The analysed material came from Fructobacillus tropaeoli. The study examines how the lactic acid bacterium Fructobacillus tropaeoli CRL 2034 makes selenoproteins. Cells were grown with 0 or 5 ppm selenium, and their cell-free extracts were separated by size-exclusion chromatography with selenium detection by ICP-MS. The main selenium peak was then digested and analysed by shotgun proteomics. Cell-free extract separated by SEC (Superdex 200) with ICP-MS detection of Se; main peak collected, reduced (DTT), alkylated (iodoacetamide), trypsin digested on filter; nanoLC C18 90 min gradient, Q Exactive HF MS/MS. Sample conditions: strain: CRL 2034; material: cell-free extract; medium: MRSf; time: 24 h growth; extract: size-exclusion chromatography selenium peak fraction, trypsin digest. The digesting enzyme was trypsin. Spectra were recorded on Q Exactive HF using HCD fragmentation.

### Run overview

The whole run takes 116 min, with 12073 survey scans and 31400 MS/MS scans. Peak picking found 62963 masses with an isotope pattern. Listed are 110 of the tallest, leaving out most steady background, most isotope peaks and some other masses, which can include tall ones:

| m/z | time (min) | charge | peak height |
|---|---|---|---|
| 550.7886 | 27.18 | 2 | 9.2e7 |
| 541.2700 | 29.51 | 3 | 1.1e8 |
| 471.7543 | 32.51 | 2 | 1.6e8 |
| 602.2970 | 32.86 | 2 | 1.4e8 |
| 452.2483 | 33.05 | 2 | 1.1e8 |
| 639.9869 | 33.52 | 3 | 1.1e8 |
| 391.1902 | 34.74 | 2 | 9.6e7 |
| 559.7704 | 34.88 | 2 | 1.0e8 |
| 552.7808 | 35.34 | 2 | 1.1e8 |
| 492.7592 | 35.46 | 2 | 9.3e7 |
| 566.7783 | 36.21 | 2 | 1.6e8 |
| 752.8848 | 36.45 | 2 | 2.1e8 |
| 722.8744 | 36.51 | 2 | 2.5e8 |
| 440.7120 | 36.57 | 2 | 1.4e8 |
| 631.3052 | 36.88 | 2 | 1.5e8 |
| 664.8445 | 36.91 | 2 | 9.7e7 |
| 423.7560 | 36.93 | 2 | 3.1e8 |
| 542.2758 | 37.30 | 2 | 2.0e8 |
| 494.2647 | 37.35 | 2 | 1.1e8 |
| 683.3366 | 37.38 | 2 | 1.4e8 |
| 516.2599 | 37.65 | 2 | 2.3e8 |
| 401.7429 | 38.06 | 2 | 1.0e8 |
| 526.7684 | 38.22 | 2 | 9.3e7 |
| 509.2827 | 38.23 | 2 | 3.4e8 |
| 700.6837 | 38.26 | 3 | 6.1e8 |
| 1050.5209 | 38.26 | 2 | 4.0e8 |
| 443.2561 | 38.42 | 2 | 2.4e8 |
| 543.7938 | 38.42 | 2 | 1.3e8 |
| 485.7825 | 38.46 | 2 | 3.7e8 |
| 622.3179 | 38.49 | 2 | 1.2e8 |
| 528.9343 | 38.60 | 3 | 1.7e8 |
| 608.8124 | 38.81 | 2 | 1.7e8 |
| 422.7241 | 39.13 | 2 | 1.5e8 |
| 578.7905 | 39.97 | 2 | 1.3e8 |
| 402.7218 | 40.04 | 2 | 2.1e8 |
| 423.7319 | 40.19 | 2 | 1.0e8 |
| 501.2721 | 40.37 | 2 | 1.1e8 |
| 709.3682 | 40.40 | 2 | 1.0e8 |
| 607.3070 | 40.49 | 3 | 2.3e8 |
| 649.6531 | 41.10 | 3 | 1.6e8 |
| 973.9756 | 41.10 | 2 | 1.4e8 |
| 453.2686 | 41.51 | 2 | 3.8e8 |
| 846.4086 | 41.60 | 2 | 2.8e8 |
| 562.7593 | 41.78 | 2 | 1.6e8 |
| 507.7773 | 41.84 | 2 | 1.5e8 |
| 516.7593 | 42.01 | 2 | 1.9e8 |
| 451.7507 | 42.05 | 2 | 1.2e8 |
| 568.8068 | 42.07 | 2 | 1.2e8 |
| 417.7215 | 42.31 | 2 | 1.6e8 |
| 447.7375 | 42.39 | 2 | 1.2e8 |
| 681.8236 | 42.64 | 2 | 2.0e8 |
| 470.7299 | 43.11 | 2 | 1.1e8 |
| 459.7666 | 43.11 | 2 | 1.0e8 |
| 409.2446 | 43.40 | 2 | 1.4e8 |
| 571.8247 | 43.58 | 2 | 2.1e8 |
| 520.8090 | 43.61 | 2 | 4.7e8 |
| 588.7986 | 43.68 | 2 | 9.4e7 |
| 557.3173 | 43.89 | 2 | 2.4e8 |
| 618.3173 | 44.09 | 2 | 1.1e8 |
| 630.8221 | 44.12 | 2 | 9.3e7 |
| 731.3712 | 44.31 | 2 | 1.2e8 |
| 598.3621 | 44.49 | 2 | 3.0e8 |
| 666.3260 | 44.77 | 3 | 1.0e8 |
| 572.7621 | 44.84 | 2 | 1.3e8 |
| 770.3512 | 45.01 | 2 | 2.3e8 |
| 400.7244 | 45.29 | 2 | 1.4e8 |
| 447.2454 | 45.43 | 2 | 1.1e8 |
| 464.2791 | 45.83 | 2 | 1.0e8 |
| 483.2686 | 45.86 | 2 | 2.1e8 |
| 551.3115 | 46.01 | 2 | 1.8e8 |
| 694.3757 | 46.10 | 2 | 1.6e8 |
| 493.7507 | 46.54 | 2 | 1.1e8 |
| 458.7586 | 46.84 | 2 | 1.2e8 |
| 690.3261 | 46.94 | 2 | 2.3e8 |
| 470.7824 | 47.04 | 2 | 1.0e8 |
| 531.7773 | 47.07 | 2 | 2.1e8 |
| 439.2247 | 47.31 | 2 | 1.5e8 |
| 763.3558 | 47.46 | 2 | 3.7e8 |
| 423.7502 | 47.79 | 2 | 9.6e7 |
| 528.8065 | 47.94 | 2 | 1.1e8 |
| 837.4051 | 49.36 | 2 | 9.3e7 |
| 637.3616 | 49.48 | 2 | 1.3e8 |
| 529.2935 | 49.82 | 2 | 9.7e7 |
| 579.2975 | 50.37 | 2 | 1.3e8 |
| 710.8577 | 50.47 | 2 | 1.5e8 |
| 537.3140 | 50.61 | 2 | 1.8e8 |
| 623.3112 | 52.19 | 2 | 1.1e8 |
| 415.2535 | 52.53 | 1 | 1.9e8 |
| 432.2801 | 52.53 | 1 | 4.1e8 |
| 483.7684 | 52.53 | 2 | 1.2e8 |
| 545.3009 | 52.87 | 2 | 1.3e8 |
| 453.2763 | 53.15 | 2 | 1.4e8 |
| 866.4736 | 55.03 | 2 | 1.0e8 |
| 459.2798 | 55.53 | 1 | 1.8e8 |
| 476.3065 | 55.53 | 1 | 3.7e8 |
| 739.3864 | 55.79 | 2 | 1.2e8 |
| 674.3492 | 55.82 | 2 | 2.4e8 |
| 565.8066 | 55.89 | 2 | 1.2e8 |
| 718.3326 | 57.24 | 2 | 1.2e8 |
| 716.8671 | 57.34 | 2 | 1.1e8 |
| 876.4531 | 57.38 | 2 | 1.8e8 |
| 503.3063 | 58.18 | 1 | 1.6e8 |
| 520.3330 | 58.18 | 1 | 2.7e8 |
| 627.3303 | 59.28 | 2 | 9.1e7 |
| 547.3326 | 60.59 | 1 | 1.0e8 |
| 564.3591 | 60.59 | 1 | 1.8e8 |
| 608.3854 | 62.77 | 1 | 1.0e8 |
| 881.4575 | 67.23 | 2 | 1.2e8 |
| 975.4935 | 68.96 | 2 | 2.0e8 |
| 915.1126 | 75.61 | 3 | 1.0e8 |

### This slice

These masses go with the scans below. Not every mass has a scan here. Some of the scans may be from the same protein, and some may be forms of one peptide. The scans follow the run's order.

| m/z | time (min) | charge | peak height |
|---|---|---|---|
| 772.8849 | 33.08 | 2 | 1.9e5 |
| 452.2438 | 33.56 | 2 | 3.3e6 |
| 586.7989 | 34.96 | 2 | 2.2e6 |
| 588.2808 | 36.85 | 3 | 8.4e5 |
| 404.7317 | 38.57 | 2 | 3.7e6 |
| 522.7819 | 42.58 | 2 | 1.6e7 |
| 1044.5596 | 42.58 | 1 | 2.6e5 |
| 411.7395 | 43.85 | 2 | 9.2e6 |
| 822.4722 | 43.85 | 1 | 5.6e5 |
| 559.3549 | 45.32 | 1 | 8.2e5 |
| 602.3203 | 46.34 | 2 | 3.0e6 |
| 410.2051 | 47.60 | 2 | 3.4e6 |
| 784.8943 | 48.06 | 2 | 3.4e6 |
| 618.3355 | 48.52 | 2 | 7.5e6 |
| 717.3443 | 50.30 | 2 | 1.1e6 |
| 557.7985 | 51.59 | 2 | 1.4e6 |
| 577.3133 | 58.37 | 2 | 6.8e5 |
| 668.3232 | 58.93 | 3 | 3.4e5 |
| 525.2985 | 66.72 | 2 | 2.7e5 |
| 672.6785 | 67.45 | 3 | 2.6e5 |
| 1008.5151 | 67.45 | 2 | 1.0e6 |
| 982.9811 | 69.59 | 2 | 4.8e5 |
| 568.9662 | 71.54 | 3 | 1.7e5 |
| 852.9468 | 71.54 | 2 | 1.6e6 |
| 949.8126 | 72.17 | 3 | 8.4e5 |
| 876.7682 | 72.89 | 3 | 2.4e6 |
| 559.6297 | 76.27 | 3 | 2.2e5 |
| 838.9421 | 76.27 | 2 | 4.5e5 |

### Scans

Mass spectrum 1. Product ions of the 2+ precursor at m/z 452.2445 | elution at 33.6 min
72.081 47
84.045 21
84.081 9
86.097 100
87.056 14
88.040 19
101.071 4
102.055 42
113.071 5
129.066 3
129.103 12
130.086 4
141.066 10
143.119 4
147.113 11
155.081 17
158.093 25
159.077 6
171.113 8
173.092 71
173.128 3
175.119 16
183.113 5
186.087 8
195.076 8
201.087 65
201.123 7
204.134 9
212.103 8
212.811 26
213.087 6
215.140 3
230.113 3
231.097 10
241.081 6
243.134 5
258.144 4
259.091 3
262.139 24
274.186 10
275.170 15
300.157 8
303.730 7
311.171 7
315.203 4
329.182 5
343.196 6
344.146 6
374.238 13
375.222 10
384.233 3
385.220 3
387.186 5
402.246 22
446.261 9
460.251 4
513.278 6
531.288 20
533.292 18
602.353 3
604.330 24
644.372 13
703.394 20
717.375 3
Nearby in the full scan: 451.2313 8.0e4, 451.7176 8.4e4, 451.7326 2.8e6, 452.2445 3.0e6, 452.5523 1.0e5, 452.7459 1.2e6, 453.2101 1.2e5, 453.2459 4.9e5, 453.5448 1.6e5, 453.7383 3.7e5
Peptide candidates:
  AEVASAIDK [99%]
Ions assigned: 147.11 [y1+] | 262.14 [y2+] | 375.22 [y3+] | 446.26 [y4+] | 533.29 [y5+] | 604.33 [y6+] | 703.39 [y7+] | 201.09 [b2+] | 300.16 [b3+] | 129.10 [y1-H2O+] | 130.09 [y1-NH3+] | 258.14 [y5-H2O++] | 343.20 [y7-H2O++] | 173.09 [a2+] | 141.07 [internal AS-H2O] | 143.12 [internal VA-CO] | 159.08 [internal AS] | 171.11 [internal VA] | 212.10 [internal ASA-H2O] | 230.11 [internal ASA] | 329.18 [internal VASA] | 387.19 [internal EVAS] | 72.08 [immonium V] | 84.05 [immonium E-H2O] | 84.08 [immonium K-NH3] | 86.10 [immonium L/I] | 88.04 [immonium D] | 102.06 [immonium E]
Further peaks fit a co-eluting peptide: NADDIVAGK/2 at m/z 451.73, with 186.09 [b2+] | 204.13 [y2+] | 275.17 [y3+] | 374.24 [y4+] | 602.35 [y6+] | 717.38 [y7+]

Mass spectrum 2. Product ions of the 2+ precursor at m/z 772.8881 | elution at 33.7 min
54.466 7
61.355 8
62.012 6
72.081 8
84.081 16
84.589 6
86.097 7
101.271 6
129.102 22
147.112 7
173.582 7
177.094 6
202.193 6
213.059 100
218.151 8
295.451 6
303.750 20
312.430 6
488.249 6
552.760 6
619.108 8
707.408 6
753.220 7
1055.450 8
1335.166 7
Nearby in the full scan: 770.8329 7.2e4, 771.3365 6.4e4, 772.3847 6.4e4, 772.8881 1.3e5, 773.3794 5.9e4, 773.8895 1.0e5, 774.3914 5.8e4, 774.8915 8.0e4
Peptide candidates: none found

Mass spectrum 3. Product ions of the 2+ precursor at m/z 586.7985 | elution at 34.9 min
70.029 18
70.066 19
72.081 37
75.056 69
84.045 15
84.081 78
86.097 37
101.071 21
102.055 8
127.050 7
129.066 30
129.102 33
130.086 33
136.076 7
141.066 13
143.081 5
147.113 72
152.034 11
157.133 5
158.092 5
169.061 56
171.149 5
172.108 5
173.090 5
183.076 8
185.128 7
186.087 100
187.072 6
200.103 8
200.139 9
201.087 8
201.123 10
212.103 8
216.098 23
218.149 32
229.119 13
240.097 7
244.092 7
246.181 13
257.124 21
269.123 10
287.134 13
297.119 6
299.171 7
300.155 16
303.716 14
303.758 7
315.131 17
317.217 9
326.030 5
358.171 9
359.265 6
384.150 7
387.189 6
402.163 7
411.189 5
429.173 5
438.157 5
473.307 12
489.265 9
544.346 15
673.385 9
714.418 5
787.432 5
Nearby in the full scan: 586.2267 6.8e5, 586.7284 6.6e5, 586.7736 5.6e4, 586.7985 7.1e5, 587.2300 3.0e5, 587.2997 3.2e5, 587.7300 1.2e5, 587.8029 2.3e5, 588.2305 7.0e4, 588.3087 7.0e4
Peptide candidates:
  GQAENEANLVK [99%]
Ions assigned: 147.11 [y1+] | 246.18 [y2+] | 359.27 [y3+] | 473.31 [y4+] | 544.35 [y5+] | 673.39 [y6+] | 787.43 [y7+] | 186.09 [b2+] | 257.12 [b3+] | 129.10 [y1-H2O+] | 130.09 [y1-NH3+] | 169.06 [b2-NH3+] | 240.10 [b3-NH3+] | 158.09 [a2+] | 297.12 [internal AEN-H2O] | 299.17 [internal ANL] | 315.13 [internal AEN] | 429.17 [internal NEAN] | 72.08 [immonium V] | 84.05 [immonium E-H2O] | 84.08 [immonium K-NH3] | 86.10 [immonium L/I] | 101.07 [immonium Q] | 102.06 [immonium E]

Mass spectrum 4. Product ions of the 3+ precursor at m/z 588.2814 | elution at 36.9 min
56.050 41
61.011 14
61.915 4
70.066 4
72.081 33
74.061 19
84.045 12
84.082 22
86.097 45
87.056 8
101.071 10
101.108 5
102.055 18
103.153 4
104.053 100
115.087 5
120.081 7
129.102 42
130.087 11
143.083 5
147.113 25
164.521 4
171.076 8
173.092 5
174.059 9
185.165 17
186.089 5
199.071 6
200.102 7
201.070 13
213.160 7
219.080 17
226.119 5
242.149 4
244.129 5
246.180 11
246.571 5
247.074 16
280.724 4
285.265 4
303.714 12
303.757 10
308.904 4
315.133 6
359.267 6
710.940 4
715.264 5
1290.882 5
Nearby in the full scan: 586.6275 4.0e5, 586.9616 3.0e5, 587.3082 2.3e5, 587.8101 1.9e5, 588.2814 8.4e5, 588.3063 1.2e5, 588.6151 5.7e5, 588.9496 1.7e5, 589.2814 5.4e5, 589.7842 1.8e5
Relative to scan 3, this peptide measures about 590.24 Da heavier. Shared peaks include scan 3's y1+, y2+ and y3+.
Peptide candidates:
  MDTDKGQAENEANLVK [90%]
Ions assigned: 147.11 [y1+] | 74.06 [y1++] | 246.18 [y2+] | 359.27 [y3+] | 247.07 [b2+] | 129.10 [y1-H2O+] | 130.09 [y1-NH3+] | 219.08 [a2+] | 185.17 [internal LV-CO] | 186.09 [internal GQ] | 200.10 [internal QA] | 213.16 [internal LV] | 244.13 [internal DK] | 315.13 [internal AEN] | 72.08 [immonium V] | 84.05 [immonium E-H2O] | 84.08 [immonium K-NH3] | 86.10 [immonium L/I] | 87.06 [immonium N] | 101.07 [immonium Q] | 101.11 [immonium K] | 102.06 [immonium E] | 104.05 [immonium M]

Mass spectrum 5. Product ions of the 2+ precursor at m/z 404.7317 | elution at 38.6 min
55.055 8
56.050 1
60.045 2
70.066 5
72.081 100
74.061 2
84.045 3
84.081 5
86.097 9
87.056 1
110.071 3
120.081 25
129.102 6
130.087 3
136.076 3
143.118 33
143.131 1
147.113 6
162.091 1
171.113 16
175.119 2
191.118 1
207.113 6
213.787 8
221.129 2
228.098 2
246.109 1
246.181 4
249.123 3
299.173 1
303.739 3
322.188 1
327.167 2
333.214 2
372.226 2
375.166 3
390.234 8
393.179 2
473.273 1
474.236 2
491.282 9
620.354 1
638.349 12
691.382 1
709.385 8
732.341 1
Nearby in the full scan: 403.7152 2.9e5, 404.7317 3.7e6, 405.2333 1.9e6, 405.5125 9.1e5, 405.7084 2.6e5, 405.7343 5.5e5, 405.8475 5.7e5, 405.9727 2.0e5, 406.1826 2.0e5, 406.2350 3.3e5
Peptide candidates:
  VAFTGSVK [99%]
Ions assigned: 147.11 [y1+] | 246.18 [y2+] | 333.21 [y3+] | 390.23 [y4+] | 491.28 [y5+] | 638.35 [y6+] | 709.39 [y7+] | 171.11 [b2+] | 129.10 [y1-H2O+] | 130.09 [y1-NH3+] | 372.23 [y4-H2O+] | 473.27 [y5-H2O+] | 691.38 [y7-H2O+] | 143.12 [a2+] | 221.13 [internal FT-CO] | 228.10 [internal TGS-H2O] | 246.11 [internal TGS] | 249.12 [internal FT] | 393.18 [internal FTGS] | 60.05 [immonium S] | 72.08 [immonium V] | 74.06 [immonium T] | 84.08 [immonium K-NH3] | 120.08 [immonium F]

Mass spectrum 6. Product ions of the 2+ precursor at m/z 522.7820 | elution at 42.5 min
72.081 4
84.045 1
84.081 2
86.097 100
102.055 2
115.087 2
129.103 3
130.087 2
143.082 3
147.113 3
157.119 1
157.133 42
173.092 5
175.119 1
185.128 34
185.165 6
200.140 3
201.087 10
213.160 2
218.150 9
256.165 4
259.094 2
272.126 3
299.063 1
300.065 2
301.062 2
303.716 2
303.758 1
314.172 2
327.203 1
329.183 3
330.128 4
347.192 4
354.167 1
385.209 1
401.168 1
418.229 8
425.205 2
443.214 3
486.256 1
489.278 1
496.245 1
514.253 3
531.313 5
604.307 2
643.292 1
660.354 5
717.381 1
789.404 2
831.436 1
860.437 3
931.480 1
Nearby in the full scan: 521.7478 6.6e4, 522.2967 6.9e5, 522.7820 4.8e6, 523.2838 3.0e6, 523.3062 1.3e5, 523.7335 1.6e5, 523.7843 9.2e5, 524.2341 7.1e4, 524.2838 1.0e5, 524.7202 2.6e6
Peptide candidates:
  LAAEELAEAK [99%]
Ions assigned: 147.11 [y1+] | 218.15 [y2+] | 347.19 [y3+] | 418.23 [y4+] | 531.31 [y5+] | 660.35 [y6+] | 789.40 [y7+] | 860.44 [y8+] | 931.48 [y9+] | 185.13 [b2+] | 256.17 [b3+] | 385.21 [b4+] | 514.25 [b5+] | 129.10 [y1-H2O+] | 130.09 [y1-NH3+] | 200.14 [y2-H2O+] | 329.18 [y3-H2O+] | 496.25 [b5-H2O+] | 157.13 [a2+] | 486.26 [a5+] | 115.09 [internal AA-CO] | 143.08 [internal AA] | 173.09 [internal AE-CO] | 201.09 [internal AE] | 259.09 [internal EE] | 272.13 [internal AAE] | 314.17 [internal ELA] | 330.13 [internal AEE] | 401.17 [internal AAEE] | 443.21 [internal AEEL] | 84.05 [immonium E-H2O] | 84.08 [immonium K-NH3] | 86.10 [immonium L/I] | 102.06 [immonium E]

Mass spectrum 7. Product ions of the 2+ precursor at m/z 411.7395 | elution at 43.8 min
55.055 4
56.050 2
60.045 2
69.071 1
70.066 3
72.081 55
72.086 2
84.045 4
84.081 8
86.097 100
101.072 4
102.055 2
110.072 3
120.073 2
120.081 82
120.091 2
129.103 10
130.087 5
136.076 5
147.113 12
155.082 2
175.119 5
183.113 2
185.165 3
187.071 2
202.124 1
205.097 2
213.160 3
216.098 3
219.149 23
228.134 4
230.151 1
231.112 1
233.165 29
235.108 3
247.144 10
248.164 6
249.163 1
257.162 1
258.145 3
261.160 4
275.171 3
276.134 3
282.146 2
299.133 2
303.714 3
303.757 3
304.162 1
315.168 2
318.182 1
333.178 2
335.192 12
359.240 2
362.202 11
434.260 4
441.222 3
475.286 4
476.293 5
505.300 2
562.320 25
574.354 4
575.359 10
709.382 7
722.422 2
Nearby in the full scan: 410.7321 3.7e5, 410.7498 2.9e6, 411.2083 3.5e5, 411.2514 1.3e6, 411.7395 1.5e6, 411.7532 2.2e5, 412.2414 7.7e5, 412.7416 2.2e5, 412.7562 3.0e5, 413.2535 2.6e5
Peptide candidates:
  LFGAVSTK [99%]
Ions assigned: 147.11 [y1+] | 248.16 [y2+] | 335.19 [y3+] | 434.26 [y4+] | 505.30 [y5+] | 562.32 [y6+] | 709.38 [y7+] | 261.16 [b2+] | 318.18 [b3+] | 129.10 [y1-H2O+] | 130.09 [y1-NH3+] | 230.15 [y2-H2O+] | 233.17 [a2+] | 205.10 [internal FG] | 228.13 [internal GAV] | 258.15 [internal AVS] | 276.13 [internal FGA] | 315.17 [internal GAVS] | 60.05 [immonium S] | 72.08 [immonium V] | 84.08 [immonium K-NH3] | 86.10 [immonium L/I] | 120.08 [immonium F]

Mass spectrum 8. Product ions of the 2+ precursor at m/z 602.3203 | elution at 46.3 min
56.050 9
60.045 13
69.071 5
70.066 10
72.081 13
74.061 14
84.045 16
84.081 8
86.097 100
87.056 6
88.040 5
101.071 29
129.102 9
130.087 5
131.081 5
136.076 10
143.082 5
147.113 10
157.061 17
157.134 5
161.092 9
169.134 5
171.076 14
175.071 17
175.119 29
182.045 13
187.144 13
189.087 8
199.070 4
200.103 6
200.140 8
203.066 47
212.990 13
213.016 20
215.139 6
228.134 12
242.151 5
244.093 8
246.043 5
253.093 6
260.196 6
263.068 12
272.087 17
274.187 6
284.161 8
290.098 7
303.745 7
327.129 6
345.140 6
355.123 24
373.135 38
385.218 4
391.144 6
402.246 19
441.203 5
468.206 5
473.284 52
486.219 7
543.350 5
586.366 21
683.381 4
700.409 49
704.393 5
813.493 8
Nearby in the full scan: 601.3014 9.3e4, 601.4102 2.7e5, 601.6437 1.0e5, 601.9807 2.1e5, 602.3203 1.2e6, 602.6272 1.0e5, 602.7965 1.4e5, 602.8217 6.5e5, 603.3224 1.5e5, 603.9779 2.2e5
Peptide candidates:
  SDSTINLAQVR [99%]
Ions assigned: 175.12 [y1+] | 274.19 [y2+] | 402.25 [y3+] | 473.28 [y4+] | 586.37 [y5+] | 700.41 [y6+] | 813.49 [y7+] | 203.07 [b2+] | 290.10 [b3+] | 391.14 [b4+] | 385.22 [y3-NH3+] | 683.38 [y6-NH3+] | 272.09 [b3-H2O+] | 373.14 [b4-H2O+] | 486.22 [b5-H2O+] | 60.05 [a1+] | 175.07 [a2+] | 161.09 [internal ST-CO] | 171.08 [internal ST-H2O] | 187.14 [internal TI-CO] | 189.09 [internal ST] | 200.10 [internal AQ] | 200.14 [internal IN-CO] | 215.14 [internal TI] | 228.13 [internal IN] | 72.08 [immonium V] | 74.06 [immonium T] | 84.05 [immonium Q-NH3] | 86.10 [immonium L/I] | 87.06 [immonium N] | 88.04 [immonium D] | 101.07 [immonium Q]

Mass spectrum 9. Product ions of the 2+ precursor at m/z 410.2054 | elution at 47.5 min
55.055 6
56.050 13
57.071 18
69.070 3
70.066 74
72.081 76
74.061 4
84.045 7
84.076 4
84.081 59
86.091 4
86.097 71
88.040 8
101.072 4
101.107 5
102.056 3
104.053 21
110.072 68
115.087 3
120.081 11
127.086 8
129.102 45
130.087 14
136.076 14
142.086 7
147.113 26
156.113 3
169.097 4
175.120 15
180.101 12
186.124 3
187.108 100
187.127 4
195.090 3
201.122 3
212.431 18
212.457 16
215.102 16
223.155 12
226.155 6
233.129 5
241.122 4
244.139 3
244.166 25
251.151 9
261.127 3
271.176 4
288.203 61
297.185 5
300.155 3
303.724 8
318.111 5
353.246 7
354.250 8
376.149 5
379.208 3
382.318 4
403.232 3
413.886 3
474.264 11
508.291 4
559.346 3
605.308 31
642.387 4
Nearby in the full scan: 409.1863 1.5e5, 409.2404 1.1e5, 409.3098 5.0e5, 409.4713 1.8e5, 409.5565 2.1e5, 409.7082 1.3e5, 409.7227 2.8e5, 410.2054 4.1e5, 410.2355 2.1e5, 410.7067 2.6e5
Peptide candidates:
  DVMADLR [95%]
Ions assigned: 175.12 [y1+] | 288.20 [y2+] | 403.23 [y3+] | 474.26 [y4+] | 605.31 [y5+] | 215.10 [b2+] | 271.18 [y2-NH3+] | 88.04 [a1+] | 187.11 [a2+] | 300.16 [internal ADL] | 318.11 [internal MAD] | 72.08 [immonium V] | 86.10 [immonium L/I] | 104.05 [immonium M]

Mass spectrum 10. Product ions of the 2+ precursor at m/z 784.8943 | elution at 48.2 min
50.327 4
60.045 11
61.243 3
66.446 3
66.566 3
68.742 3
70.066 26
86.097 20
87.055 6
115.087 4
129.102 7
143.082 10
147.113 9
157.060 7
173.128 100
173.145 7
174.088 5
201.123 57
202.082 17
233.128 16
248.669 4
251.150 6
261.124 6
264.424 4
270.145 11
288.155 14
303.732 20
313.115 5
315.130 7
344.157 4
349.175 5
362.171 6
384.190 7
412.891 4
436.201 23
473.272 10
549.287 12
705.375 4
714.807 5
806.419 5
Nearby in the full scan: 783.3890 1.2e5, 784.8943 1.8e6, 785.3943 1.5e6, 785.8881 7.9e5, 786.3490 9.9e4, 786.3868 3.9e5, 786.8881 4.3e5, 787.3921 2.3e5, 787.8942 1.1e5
Peptide candidates:
  SISNPYTTGVISSDK [99%]
Ions assigned: 147.11 [y1+] | 349.18 [y3+] | 436.20 [y4+] | 549.29 [y5+] | 705.38 [y7+] | 806.42 [y8+] | 201.12 [b2+] | 288.16 [b3+] | 129.10 [y1-H2O+] | 270.15 [b3-H2O+] | 384.19 [b4-H2O+] | 60.05 [a1+] | 173.13 [a2+] | 174.09 [internal SN-CO] | 202.08 [internal SN] | 233.13 [internal PY-CO] | 261.12 [internal PY] | 344.16 [internal PYT-H2O] | 362.17 [internal PYT] | 70.07 [immonium P] | 86.10 [immonium L/I] | 87.06 [immonium N]

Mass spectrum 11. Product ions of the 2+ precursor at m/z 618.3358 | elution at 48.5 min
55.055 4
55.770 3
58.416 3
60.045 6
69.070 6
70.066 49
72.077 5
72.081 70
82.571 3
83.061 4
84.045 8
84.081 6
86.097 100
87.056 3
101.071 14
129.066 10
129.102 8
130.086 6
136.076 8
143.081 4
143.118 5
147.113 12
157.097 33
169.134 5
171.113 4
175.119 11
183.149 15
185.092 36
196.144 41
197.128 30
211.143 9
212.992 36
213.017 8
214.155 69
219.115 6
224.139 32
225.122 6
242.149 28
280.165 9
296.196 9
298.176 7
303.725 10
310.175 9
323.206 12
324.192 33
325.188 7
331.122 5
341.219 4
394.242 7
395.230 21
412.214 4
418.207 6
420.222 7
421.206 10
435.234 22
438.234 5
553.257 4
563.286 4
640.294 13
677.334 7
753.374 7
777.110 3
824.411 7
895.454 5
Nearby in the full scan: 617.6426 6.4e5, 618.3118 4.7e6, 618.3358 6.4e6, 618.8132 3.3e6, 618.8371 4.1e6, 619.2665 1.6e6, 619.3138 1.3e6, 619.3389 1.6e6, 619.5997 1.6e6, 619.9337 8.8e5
Peptide candidates:
  QIVAALSDQYK [99%]
Ions assigned: 147.11 [y1+] | 310.18 [y2+] | 438.23 [y3+] | 553.26 [y4+] | 640.29 [y5+] | 753.37 [y6+] | 824.41 [y7+] | 895.45 [y8+] | 242.15 [b2+] | 341.22 [b3+] | 129.10 [y1-H2O+] | 130.09 [y1-NH3+] | 420.22 [y3-H2O+] | 421.21 [y3-NH3+] | 224.14 [b2-H2O+] | 225.12 [b2-NH3+] | 323.21 [b3-H2O+] | 324.19 [b3-NH3+] | 394.24 [b4-H2O+] | 395.23 [b4-NH3+] | 101.07 [a1+] | 214.16 [a2+] | 143.08 [internal AA] | 143.12 [internal VA-CO] | 171.11 [internal VA] | 331.12 [internal SDQ] | 60.05 [immonium S] | 72.08 [immonium V] | 84.05 [immonium Q-NH3] | 84.08 [immonium K-NH3] | 86.10 [immonium L/I] | 136.08 [immonium Y]

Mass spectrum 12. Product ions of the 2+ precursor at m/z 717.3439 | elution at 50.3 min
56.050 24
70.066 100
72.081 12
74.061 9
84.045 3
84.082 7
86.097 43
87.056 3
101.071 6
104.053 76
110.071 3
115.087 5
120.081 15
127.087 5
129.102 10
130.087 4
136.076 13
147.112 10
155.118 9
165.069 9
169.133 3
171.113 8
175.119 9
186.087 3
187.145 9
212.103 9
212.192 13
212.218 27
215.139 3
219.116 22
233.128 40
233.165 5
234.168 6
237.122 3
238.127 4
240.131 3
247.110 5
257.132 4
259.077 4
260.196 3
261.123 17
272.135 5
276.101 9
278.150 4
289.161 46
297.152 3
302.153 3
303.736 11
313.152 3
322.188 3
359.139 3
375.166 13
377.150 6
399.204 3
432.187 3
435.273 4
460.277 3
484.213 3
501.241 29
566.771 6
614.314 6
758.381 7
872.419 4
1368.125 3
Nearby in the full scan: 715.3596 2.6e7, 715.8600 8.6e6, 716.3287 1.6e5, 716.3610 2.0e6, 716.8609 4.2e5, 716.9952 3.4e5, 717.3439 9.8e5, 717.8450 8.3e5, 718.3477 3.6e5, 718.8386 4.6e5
Peptide candidates:
  LGMPYNGSLPDNR [99%]
Ions assigned: 175.12 [y1+] | 289.16 [y2+] | 501.24 [y4+] | 758.38 [y7+] | 872.42 [y8+] | 566.77 [y10++] | 171.11 [b2+] | 302.15 [b3+] | 399.20 [b4+] | 272.14 [y2-NH3+] | 484.21 [y4-NH3+] | 233.13 [internal PY-CO] | 261.12 [internal PY] | 375.17 [internal PYN] | 432.19 [internal PYNG] | 70.07 [immonium P] | 86.10 [immonium L/I] | 87.06 [immonium N] | 104.05 [immonium M] | 136.08 [immonium Y]

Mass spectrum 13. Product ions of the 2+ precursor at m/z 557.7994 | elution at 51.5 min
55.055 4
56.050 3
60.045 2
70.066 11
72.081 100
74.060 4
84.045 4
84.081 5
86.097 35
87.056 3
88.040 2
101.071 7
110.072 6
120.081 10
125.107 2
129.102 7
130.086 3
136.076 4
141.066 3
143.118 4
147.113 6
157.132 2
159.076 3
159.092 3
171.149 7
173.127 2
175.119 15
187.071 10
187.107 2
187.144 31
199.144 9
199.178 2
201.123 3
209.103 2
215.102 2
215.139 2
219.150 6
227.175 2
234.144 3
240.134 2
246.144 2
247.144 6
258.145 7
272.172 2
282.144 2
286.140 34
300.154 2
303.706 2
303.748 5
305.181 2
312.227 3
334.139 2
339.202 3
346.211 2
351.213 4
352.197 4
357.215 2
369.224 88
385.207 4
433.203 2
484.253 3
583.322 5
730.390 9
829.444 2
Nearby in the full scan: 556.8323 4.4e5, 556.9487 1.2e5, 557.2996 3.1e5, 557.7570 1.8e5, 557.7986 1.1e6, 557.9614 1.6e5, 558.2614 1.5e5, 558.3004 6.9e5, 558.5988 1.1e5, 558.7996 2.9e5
Peptide candidates:
  ADVVFVDPPR [99%]
Ions assigned: 175.12 [y1+] | 272.17 [y2+] | 369.22 [y3+] | 484.25 [y4+] | 583.32 [y5+] | 730.39 [y6+] | 187.07 [b2+] | 286.14 [b3+] | 385.21 [b4+] | 351.21 [y3-H2O+] | 352.20 [y3-NH3+] | 159.08 [a2+] | 258.15 [a3+] | 357.22 [a4+] | 171.15 [internal VV-CO] | 187.11 [internal DV-CO] | 199.14 [internal VV] | 215.10 [internal DV] | 219.15 [internal VF-CO] | 247.14 [internal VF] | 346.21 [internal VVF] | 70.07 [immonium P] | 72.08 [immonium V] | 88.04 [immonium D] | 120.08 [immonium F]

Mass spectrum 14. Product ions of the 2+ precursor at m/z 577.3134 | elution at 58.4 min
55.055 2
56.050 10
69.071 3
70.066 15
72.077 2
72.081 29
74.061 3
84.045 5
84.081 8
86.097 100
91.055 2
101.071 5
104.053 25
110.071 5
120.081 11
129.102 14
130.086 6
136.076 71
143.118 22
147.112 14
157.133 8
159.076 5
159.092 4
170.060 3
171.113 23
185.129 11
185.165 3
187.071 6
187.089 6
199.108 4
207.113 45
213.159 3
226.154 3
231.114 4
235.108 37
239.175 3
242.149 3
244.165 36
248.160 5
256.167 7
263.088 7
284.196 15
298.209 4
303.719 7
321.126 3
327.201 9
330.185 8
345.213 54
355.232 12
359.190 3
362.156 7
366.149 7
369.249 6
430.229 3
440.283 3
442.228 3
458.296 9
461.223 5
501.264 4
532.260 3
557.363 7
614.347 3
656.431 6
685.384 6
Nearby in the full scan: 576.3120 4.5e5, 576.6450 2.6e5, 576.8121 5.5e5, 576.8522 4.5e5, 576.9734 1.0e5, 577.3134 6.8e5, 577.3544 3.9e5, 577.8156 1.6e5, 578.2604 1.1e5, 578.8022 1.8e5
Peptide candidates:
  YAMMVVIPTK as its M+1 isotope [99%]
Ions assigned: 147.11 [y1+] | 248.16 [y2+] | 345.21 [y3+] | 458.30 [y4+] | 557.36 [y5+] | 656.43 [y6+] | 235.11 [b2+] | 366.15 [b3+] | 129.10 [y1-H2O+] | 130.09 [y1-NH3+] | 327.20 [y3-H2O+] | 440.28 [y4-H2O+] | 207.11 [a2+] | 171.11 [internal PT-CO] | 185.17 [internal VI-CO] | 199.11 [internal PT] | 213.16 [internal VI] | 231.11 [internal MV] | 263.09 [internal MM] | 330.19 [internal MVV] | 362.16 [internal MMV] | 461.22 [internal MMVV] | 70.07 [immonium P] | 72.08 [immonium V] | 74.06 [immonium T] | 84.08 [immonium K-NH3] | 86.10 [immonium L/I] | 104.05 [immonium M] | 136.08 [immonium Y]

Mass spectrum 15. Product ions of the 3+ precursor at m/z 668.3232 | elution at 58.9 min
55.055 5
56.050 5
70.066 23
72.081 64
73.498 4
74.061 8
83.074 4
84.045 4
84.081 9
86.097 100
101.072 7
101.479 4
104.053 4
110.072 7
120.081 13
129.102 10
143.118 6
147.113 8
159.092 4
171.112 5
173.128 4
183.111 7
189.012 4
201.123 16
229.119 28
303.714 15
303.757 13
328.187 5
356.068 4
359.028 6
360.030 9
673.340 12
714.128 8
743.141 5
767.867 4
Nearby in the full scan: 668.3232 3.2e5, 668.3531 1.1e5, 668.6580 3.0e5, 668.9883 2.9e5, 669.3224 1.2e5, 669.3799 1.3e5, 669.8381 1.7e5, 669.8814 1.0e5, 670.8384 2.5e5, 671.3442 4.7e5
Peptide candidates:
  LDVEVADTIGMADPTHYR [60%]
Ions assigned: 673.34 [y5+] | 229.12 [b2+] | 328.19 [b3+] | 201.12 [a2+] | 143.12 [internal VA-CO] | 171.11 [internal VA] | 70.07 [immonium P] | 72.08 [immonium V] | 74.06 [immonium T] | 84.05 [immonium E-H2O] | 86.10 [immonium L/I] | 104.05 [immonium M] | 110.07 [immonium H]

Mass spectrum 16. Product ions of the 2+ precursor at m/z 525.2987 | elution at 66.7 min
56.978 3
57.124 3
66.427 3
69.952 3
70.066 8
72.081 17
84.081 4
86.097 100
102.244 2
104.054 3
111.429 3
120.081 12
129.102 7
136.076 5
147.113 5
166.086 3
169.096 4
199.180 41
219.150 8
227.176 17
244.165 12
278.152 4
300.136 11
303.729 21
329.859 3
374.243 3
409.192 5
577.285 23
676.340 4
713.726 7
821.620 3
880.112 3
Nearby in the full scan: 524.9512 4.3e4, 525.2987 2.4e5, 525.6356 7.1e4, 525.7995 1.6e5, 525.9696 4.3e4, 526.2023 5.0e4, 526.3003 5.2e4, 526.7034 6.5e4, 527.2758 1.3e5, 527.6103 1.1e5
Peptide candidates:
  LLFVPAMMK [99%]
Ions assigned: 147.11 [y1+] | 278.15 [y2+] | 409.19 [y3+] | 577.29 [y5+] | 676.34 [y6+] | 227.18 [b2+] | 374.24 [b3+] | 129.10 [y1-H2O+] | 199.18 [a2+] | 169.10 [internal PA] | 300.14 [internal PAM] | 70.07 [immonium P] | 72.08 [immonium V] | 84.08 [immonium K-NH3] | 86.10 [immonium L/I] | 104.05 [immonium M] | 120.08 [immonium F]

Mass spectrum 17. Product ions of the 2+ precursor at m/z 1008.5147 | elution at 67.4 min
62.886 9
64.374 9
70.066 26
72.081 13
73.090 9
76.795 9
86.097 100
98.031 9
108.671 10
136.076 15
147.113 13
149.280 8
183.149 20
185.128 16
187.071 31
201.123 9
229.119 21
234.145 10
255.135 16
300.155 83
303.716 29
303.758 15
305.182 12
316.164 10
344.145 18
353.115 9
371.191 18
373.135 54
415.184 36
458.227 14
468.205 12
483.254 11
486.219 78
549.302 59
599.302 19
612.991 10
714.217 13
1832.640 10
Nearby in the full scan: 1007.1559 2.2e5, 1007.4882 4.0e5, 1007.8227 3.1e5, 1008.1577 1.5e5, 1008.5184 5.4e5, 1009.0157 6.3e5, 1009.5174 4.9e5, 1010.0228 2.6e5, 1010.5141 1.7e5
Peptide candidates:
  ADIDALPIEEETGLPFASK [99%]
Ions assigned: 147.11 [y1+] | 234.15 [y2+] | 305.18 [y3+] | 549.30 [y5+] | 187.07 [b2+] | 300.16 [b3+] | 415.18 [b4+] | 486.22 [b5+] | 599.30 [b6+] | 468.21 [b5-H2O+] | 458.23 [a5+] | 185.13 [internal AL] | 201.12 [internal DI-CO] | 229.12 [internal DI] | 316.16 [internal PFA] | 344.15 [internal DID] | 70.07 [immonium P] | 86.10 [immonium L/I]

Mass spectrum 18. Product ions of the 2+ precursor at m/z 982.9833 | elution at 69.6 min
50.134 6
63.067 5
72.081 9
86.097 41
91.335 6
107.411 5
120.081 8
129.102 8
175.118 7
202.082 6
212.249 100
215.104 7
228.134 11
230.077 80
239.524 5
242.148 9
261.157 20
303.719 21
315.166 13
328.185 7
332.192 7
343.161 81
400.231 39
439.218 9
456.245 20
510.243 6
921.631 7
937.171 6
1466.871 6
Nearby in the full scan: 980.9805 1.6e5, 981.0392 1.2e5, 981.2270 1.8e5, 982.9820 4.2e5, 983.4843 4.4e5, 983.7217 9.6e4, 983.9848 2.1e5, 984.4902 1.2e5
Peptide candidates:
  DNLIFIFQPAEESEAGGK [90%]
Ions assigned: 261.16 [y3+] | 332.19 [y4+] | 230.08 [b2+] | 343.16 [b3+] | 456.25 [b4+] | 129.10 [y1-H2O+] | 439.22 [b4-NH3+] | 202.08 [a2+] | 315.17 [a3+] | 228.13 [internal NL] | 86.10 [immonium L/I] | 120.08 [immonium F]

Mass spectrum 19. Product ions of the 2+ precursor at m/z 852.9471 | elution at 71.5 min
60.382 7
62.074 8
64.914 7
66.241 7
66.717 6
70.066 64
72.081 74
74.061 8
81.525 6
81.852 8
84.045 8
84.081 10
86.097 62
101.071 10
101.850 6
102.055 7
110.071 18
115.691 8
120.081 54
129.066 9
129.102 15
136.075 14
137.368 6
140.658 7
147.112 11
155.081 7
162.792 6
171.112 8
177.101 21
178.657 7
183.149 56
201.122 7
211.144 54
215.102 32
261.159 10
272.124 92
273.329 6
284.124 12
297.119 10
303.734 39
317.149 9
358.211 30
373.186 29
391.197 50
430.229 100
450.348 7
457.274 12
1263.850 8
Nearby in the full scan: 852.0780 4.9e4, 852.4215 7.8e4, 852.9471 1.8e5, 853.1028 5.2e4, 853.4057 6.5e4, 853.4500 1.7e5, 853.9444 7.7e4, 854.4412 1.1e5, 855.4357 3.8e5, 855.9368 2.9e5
Peptide candidates:
  VDGFPLFVTDALPGEK [90%]
Ions assigned: 147.11 [y1+] | 430.23 [y4+] | 215.10 [b2+] | 272.12 [b3+] | 129.10 [y1-H2O+] | 155.08 [internal PG] | 183.15 [internal PL-CO] | 201.12 [internal VT] | 211.14 [internal PL] | 261.16 [internal LF] | 284.12 [internal PGE] | 358.21 [internal FPL] | 70.07 [immonium P] | 72.08 [immonium V] | 74.06 [immonium T] | 84.05 [immonium E-H2O] | 84.08 [immonium K-NH3] | 86.10 [immonium L/I] | 102.06 [immonium E] | 120.08 [immonium F]

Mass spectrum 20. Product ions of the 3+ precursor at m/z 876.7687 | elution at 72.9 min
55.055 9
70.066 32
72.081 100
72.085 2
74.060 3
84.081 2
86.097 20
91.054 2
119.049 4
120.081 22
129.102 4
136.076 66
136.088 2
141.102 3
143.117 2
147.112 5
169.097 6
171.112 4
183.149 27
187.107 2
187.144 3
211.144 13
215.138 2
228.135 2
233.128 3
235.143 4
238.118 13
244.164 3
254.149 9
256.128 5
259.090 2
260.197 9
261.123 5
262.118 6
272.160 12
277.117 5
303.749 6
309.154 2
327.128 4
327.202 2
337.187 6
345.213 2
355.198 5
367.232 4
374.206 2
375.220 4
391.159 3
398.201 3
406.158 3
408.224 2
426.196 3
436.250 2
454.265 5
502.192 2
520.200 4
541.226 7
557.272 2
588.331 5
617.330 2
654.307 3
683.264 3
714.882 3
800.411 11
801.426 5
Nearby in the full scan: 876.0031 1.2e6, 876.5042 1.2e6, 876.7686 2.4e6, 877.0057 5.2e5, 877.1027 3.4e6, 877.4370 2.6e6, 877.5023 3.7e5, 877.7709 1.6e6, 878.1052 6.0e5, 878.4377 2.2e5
Peptide candidates: none found

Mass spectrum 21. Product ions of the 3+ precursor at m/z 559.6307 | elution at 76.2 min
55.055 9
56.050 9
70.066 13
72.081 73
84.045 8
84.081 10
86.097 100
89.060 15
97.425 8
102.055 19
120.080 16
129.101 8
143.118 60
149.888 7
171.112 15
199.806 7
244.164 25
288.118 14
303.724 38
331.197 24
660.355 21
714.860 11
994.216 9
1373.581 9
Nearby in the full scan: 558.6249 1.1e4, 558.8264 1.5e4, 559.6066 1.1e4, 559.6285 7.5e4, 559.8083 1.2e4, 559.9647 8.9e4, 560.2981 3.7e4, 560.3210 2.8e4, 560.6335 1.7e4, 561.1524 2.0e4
Peptide candidates:
  GLTADFIEAVSEISPK [90%]
Ions assigned: 244.16 [y2+] | 331.20 [y3+] | 660.36 [y6+] | 171.11 [b2+] | 129.10 [y1-H2O+] | 143.12 [a2+] | 288.12 [internal TAD] | 70.07 [immonium P] | 72.08 [immonium V] | 84.05 [immonium E-H2O] | 84.08 [immonium K-NH3] | 86.10 [immonium L/I] | 102.06 [immonium E] | 120.08 [immonium F]

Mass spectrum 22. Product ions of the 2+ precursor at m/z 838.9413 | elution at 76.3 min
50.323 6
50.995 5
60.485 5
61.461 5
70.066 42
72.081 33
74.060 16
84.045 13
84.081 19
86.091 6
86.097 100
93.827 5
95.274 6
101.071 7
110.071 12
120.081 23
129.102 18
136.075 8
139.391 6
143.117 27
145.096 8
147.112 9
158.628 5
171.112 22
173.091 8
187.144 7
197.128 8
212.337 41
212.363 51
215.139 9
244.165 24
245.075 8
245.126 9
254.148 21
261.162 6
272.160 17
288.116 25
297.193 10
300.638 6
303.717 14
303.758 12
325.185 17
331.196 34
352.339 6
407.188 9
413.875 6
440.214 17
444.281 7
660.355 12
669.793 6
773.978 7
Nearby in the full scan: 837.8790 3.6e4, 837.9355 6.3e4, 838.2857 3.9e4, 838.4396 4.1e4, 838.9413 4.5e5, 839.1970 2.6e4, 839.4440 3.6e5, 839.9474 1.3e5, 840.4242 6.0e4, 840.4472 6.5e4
Same neutral mass as scan 21, in a different charge state and at about the same time. Recurring here: scan 21's b2+, y2+, y3+ and y6+.
Peptide candidates:
  GLTADFIEAVSEISPK [90%]
Ions assigned: 147.11 [y1+] | 244.17 [y2+] | 331.20 [y3+] | 444.28 [y4+] | 660.36 [y6+] | 171.11 [b2+] | 272.16 [b3+] | 129.10 [y1-H2O+] | 254.15 [b3-H2O+] | 325.19 [b4-H2O+] | 440.21 [b5-H2O+] | 143.12 [a2+] | 145.10 [internal TA-CO] | 173.09 [internal TA] | 187.14 [internal LT-CO] | 197.13 [internal LT-H2O] | 215.14 [internal LT] | 288.12 [internal TAD] | 70.07 [immonium P] | 72.08 [immonium V] | 74.06 [immonium T] | 84.05 [immonium E-H2O] | 84.08 [immonium K-NH3] | 86.10 [immonium L/I] | 120.08 [immonium F]

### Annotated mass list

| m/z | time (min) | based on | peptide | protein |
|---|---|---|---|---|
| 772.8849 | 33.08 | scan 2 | not assigned | - |
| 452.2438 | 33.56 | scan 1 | AEVASAIDK | MMPL family protein (A0A3F3HG23) |
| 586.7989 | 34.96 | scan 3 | GQAENEANLVK | MMPL family protein (A0A3F3HG23) |
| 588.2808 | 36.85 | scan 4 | MDTDKGQAENEANLVK | MMPL family protein (A0A3F3HG23) |
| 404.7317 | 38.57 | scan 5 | VAFTGSVK | MMPL family protein (A0A3F3HG23) |
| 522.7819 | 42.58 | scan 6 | LAAEELAEAK | rplI |
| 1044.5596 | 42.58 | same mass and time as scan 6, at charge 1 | LAAEELAEAK | rplI |
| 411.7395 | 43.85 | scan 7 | LFGAVSTK | rplI |
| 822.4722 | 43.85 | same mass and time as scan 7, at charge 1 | LFGAVSTK | rplI |
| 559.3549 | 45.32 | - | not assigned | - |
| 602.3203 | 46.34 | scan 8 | SDSTINLAQVR | a variant or close relative of N-acetyldiaminopimelate deacetylase (A0ABM9MMJ2) |
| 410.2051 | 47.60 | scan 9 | DVMADLR | rplI |
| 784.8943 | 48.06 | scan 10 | SISNPYTTGVISSDK | MMPL family protein (A0A3F3HG23) |
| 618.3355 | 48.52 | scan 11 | QIVAALSDQYK | rplI |
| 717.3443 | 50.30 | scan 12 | LGMPYNGSLPDNR | MMPL family protein (A0A3F3HG23) |
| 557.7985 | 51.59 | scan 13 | ADVVFVDPPR | tRNA (Uracil-5-)-methyltransferase related enzyme (A0A3F3GY81) |
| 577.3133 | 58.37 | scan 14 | YAMMVVIPTK as its M+1 isotope | MMPL family protein (A0A3F3HG23) |
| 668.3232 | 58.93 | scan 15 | LDVEVADTIGMADPTHYR (uncertain) | tRNA (Uracil-5-)-methyltransferase related enzyme (A0A3F3GY81), if the peptide is right |
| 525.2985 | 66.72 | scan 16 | LLFVPAMMK | MMPL family protein (A0A3F3HG23) |
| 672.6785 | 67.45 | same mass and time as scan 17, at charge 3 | ADIDALPIEEETGLPFASK | N-acetyldiaminopimelate deacetylase (A0ABM9MMJ2) |
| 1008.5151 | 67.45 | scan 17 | ADIDALPIEEETGLPFASK | N-acetyldiaminopimelate deacetylase (A0ABM9MMJ2) |
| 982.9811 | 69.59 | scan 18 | DNLIFIFQPAEESEAGGK | N-acetyldiaminopimelate deacetylase (A0ABM9MMJ2) |
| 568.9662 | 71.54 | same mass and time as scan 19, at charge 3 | VDGFPLFVTDALPGEK | tRNA (Uracil-5-)-methyltransferase related enzyme (A0A3F3GY81) |
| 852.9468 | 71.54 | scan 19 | VDGFPLFVTDALPGEK | tRNA (Uracil-5-)-methyltransferase related enzyme (A0A3F3GY81) |
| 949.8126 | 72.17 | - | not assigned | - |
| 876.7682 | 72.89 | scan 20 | not assigned | - |
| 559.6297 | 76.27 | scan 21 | GLTADFIEAVSEISPK | tRNA (Uracil-5-)-methyltransferase related enzyme (A0A3F3GY81) |
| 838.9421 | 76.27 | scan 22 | GLTADFIEAVSEISPK | tRNA (Uracil-5-)-methyltransferase related enzyme (A0A3F3GY81) |

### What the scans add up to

- Scans 1, 3, 4, 5, 10, 12, 14 and 16: 8 peptides of MMPL family protein (FTRO_0061000, A0A3F3HG23). These scans cover residues 87-95, 106-120, 159-166, 381-393, 420-435, 517-526 and 733-741 of its 756 residues.
- Scans 6, 7, 9 and 11: 4 peptides of Large ribosomal subunit protein bL9 (rplI, A0A3F3H158). These scans cover residues 57-66, 91-109 and 138-144 of its 150 residues.
- Scans 8, 17 and 18: 3 peptides of N-acetyldiaminopimelate deacetylase (R53137_KAKDMLNK_00164, A0ABM9MMJ2) or of its close relatives.
- Scans 13, 19, 21 and 22: 3 peptides of tRNA (Uracil-5-)-methyltransferase related enzyme (FTRO_0022220, A0A3F3GY81). These scans cover residues 37-52, 385-394 and 396-411 of its 461 residues. Scan 15 may belong here too.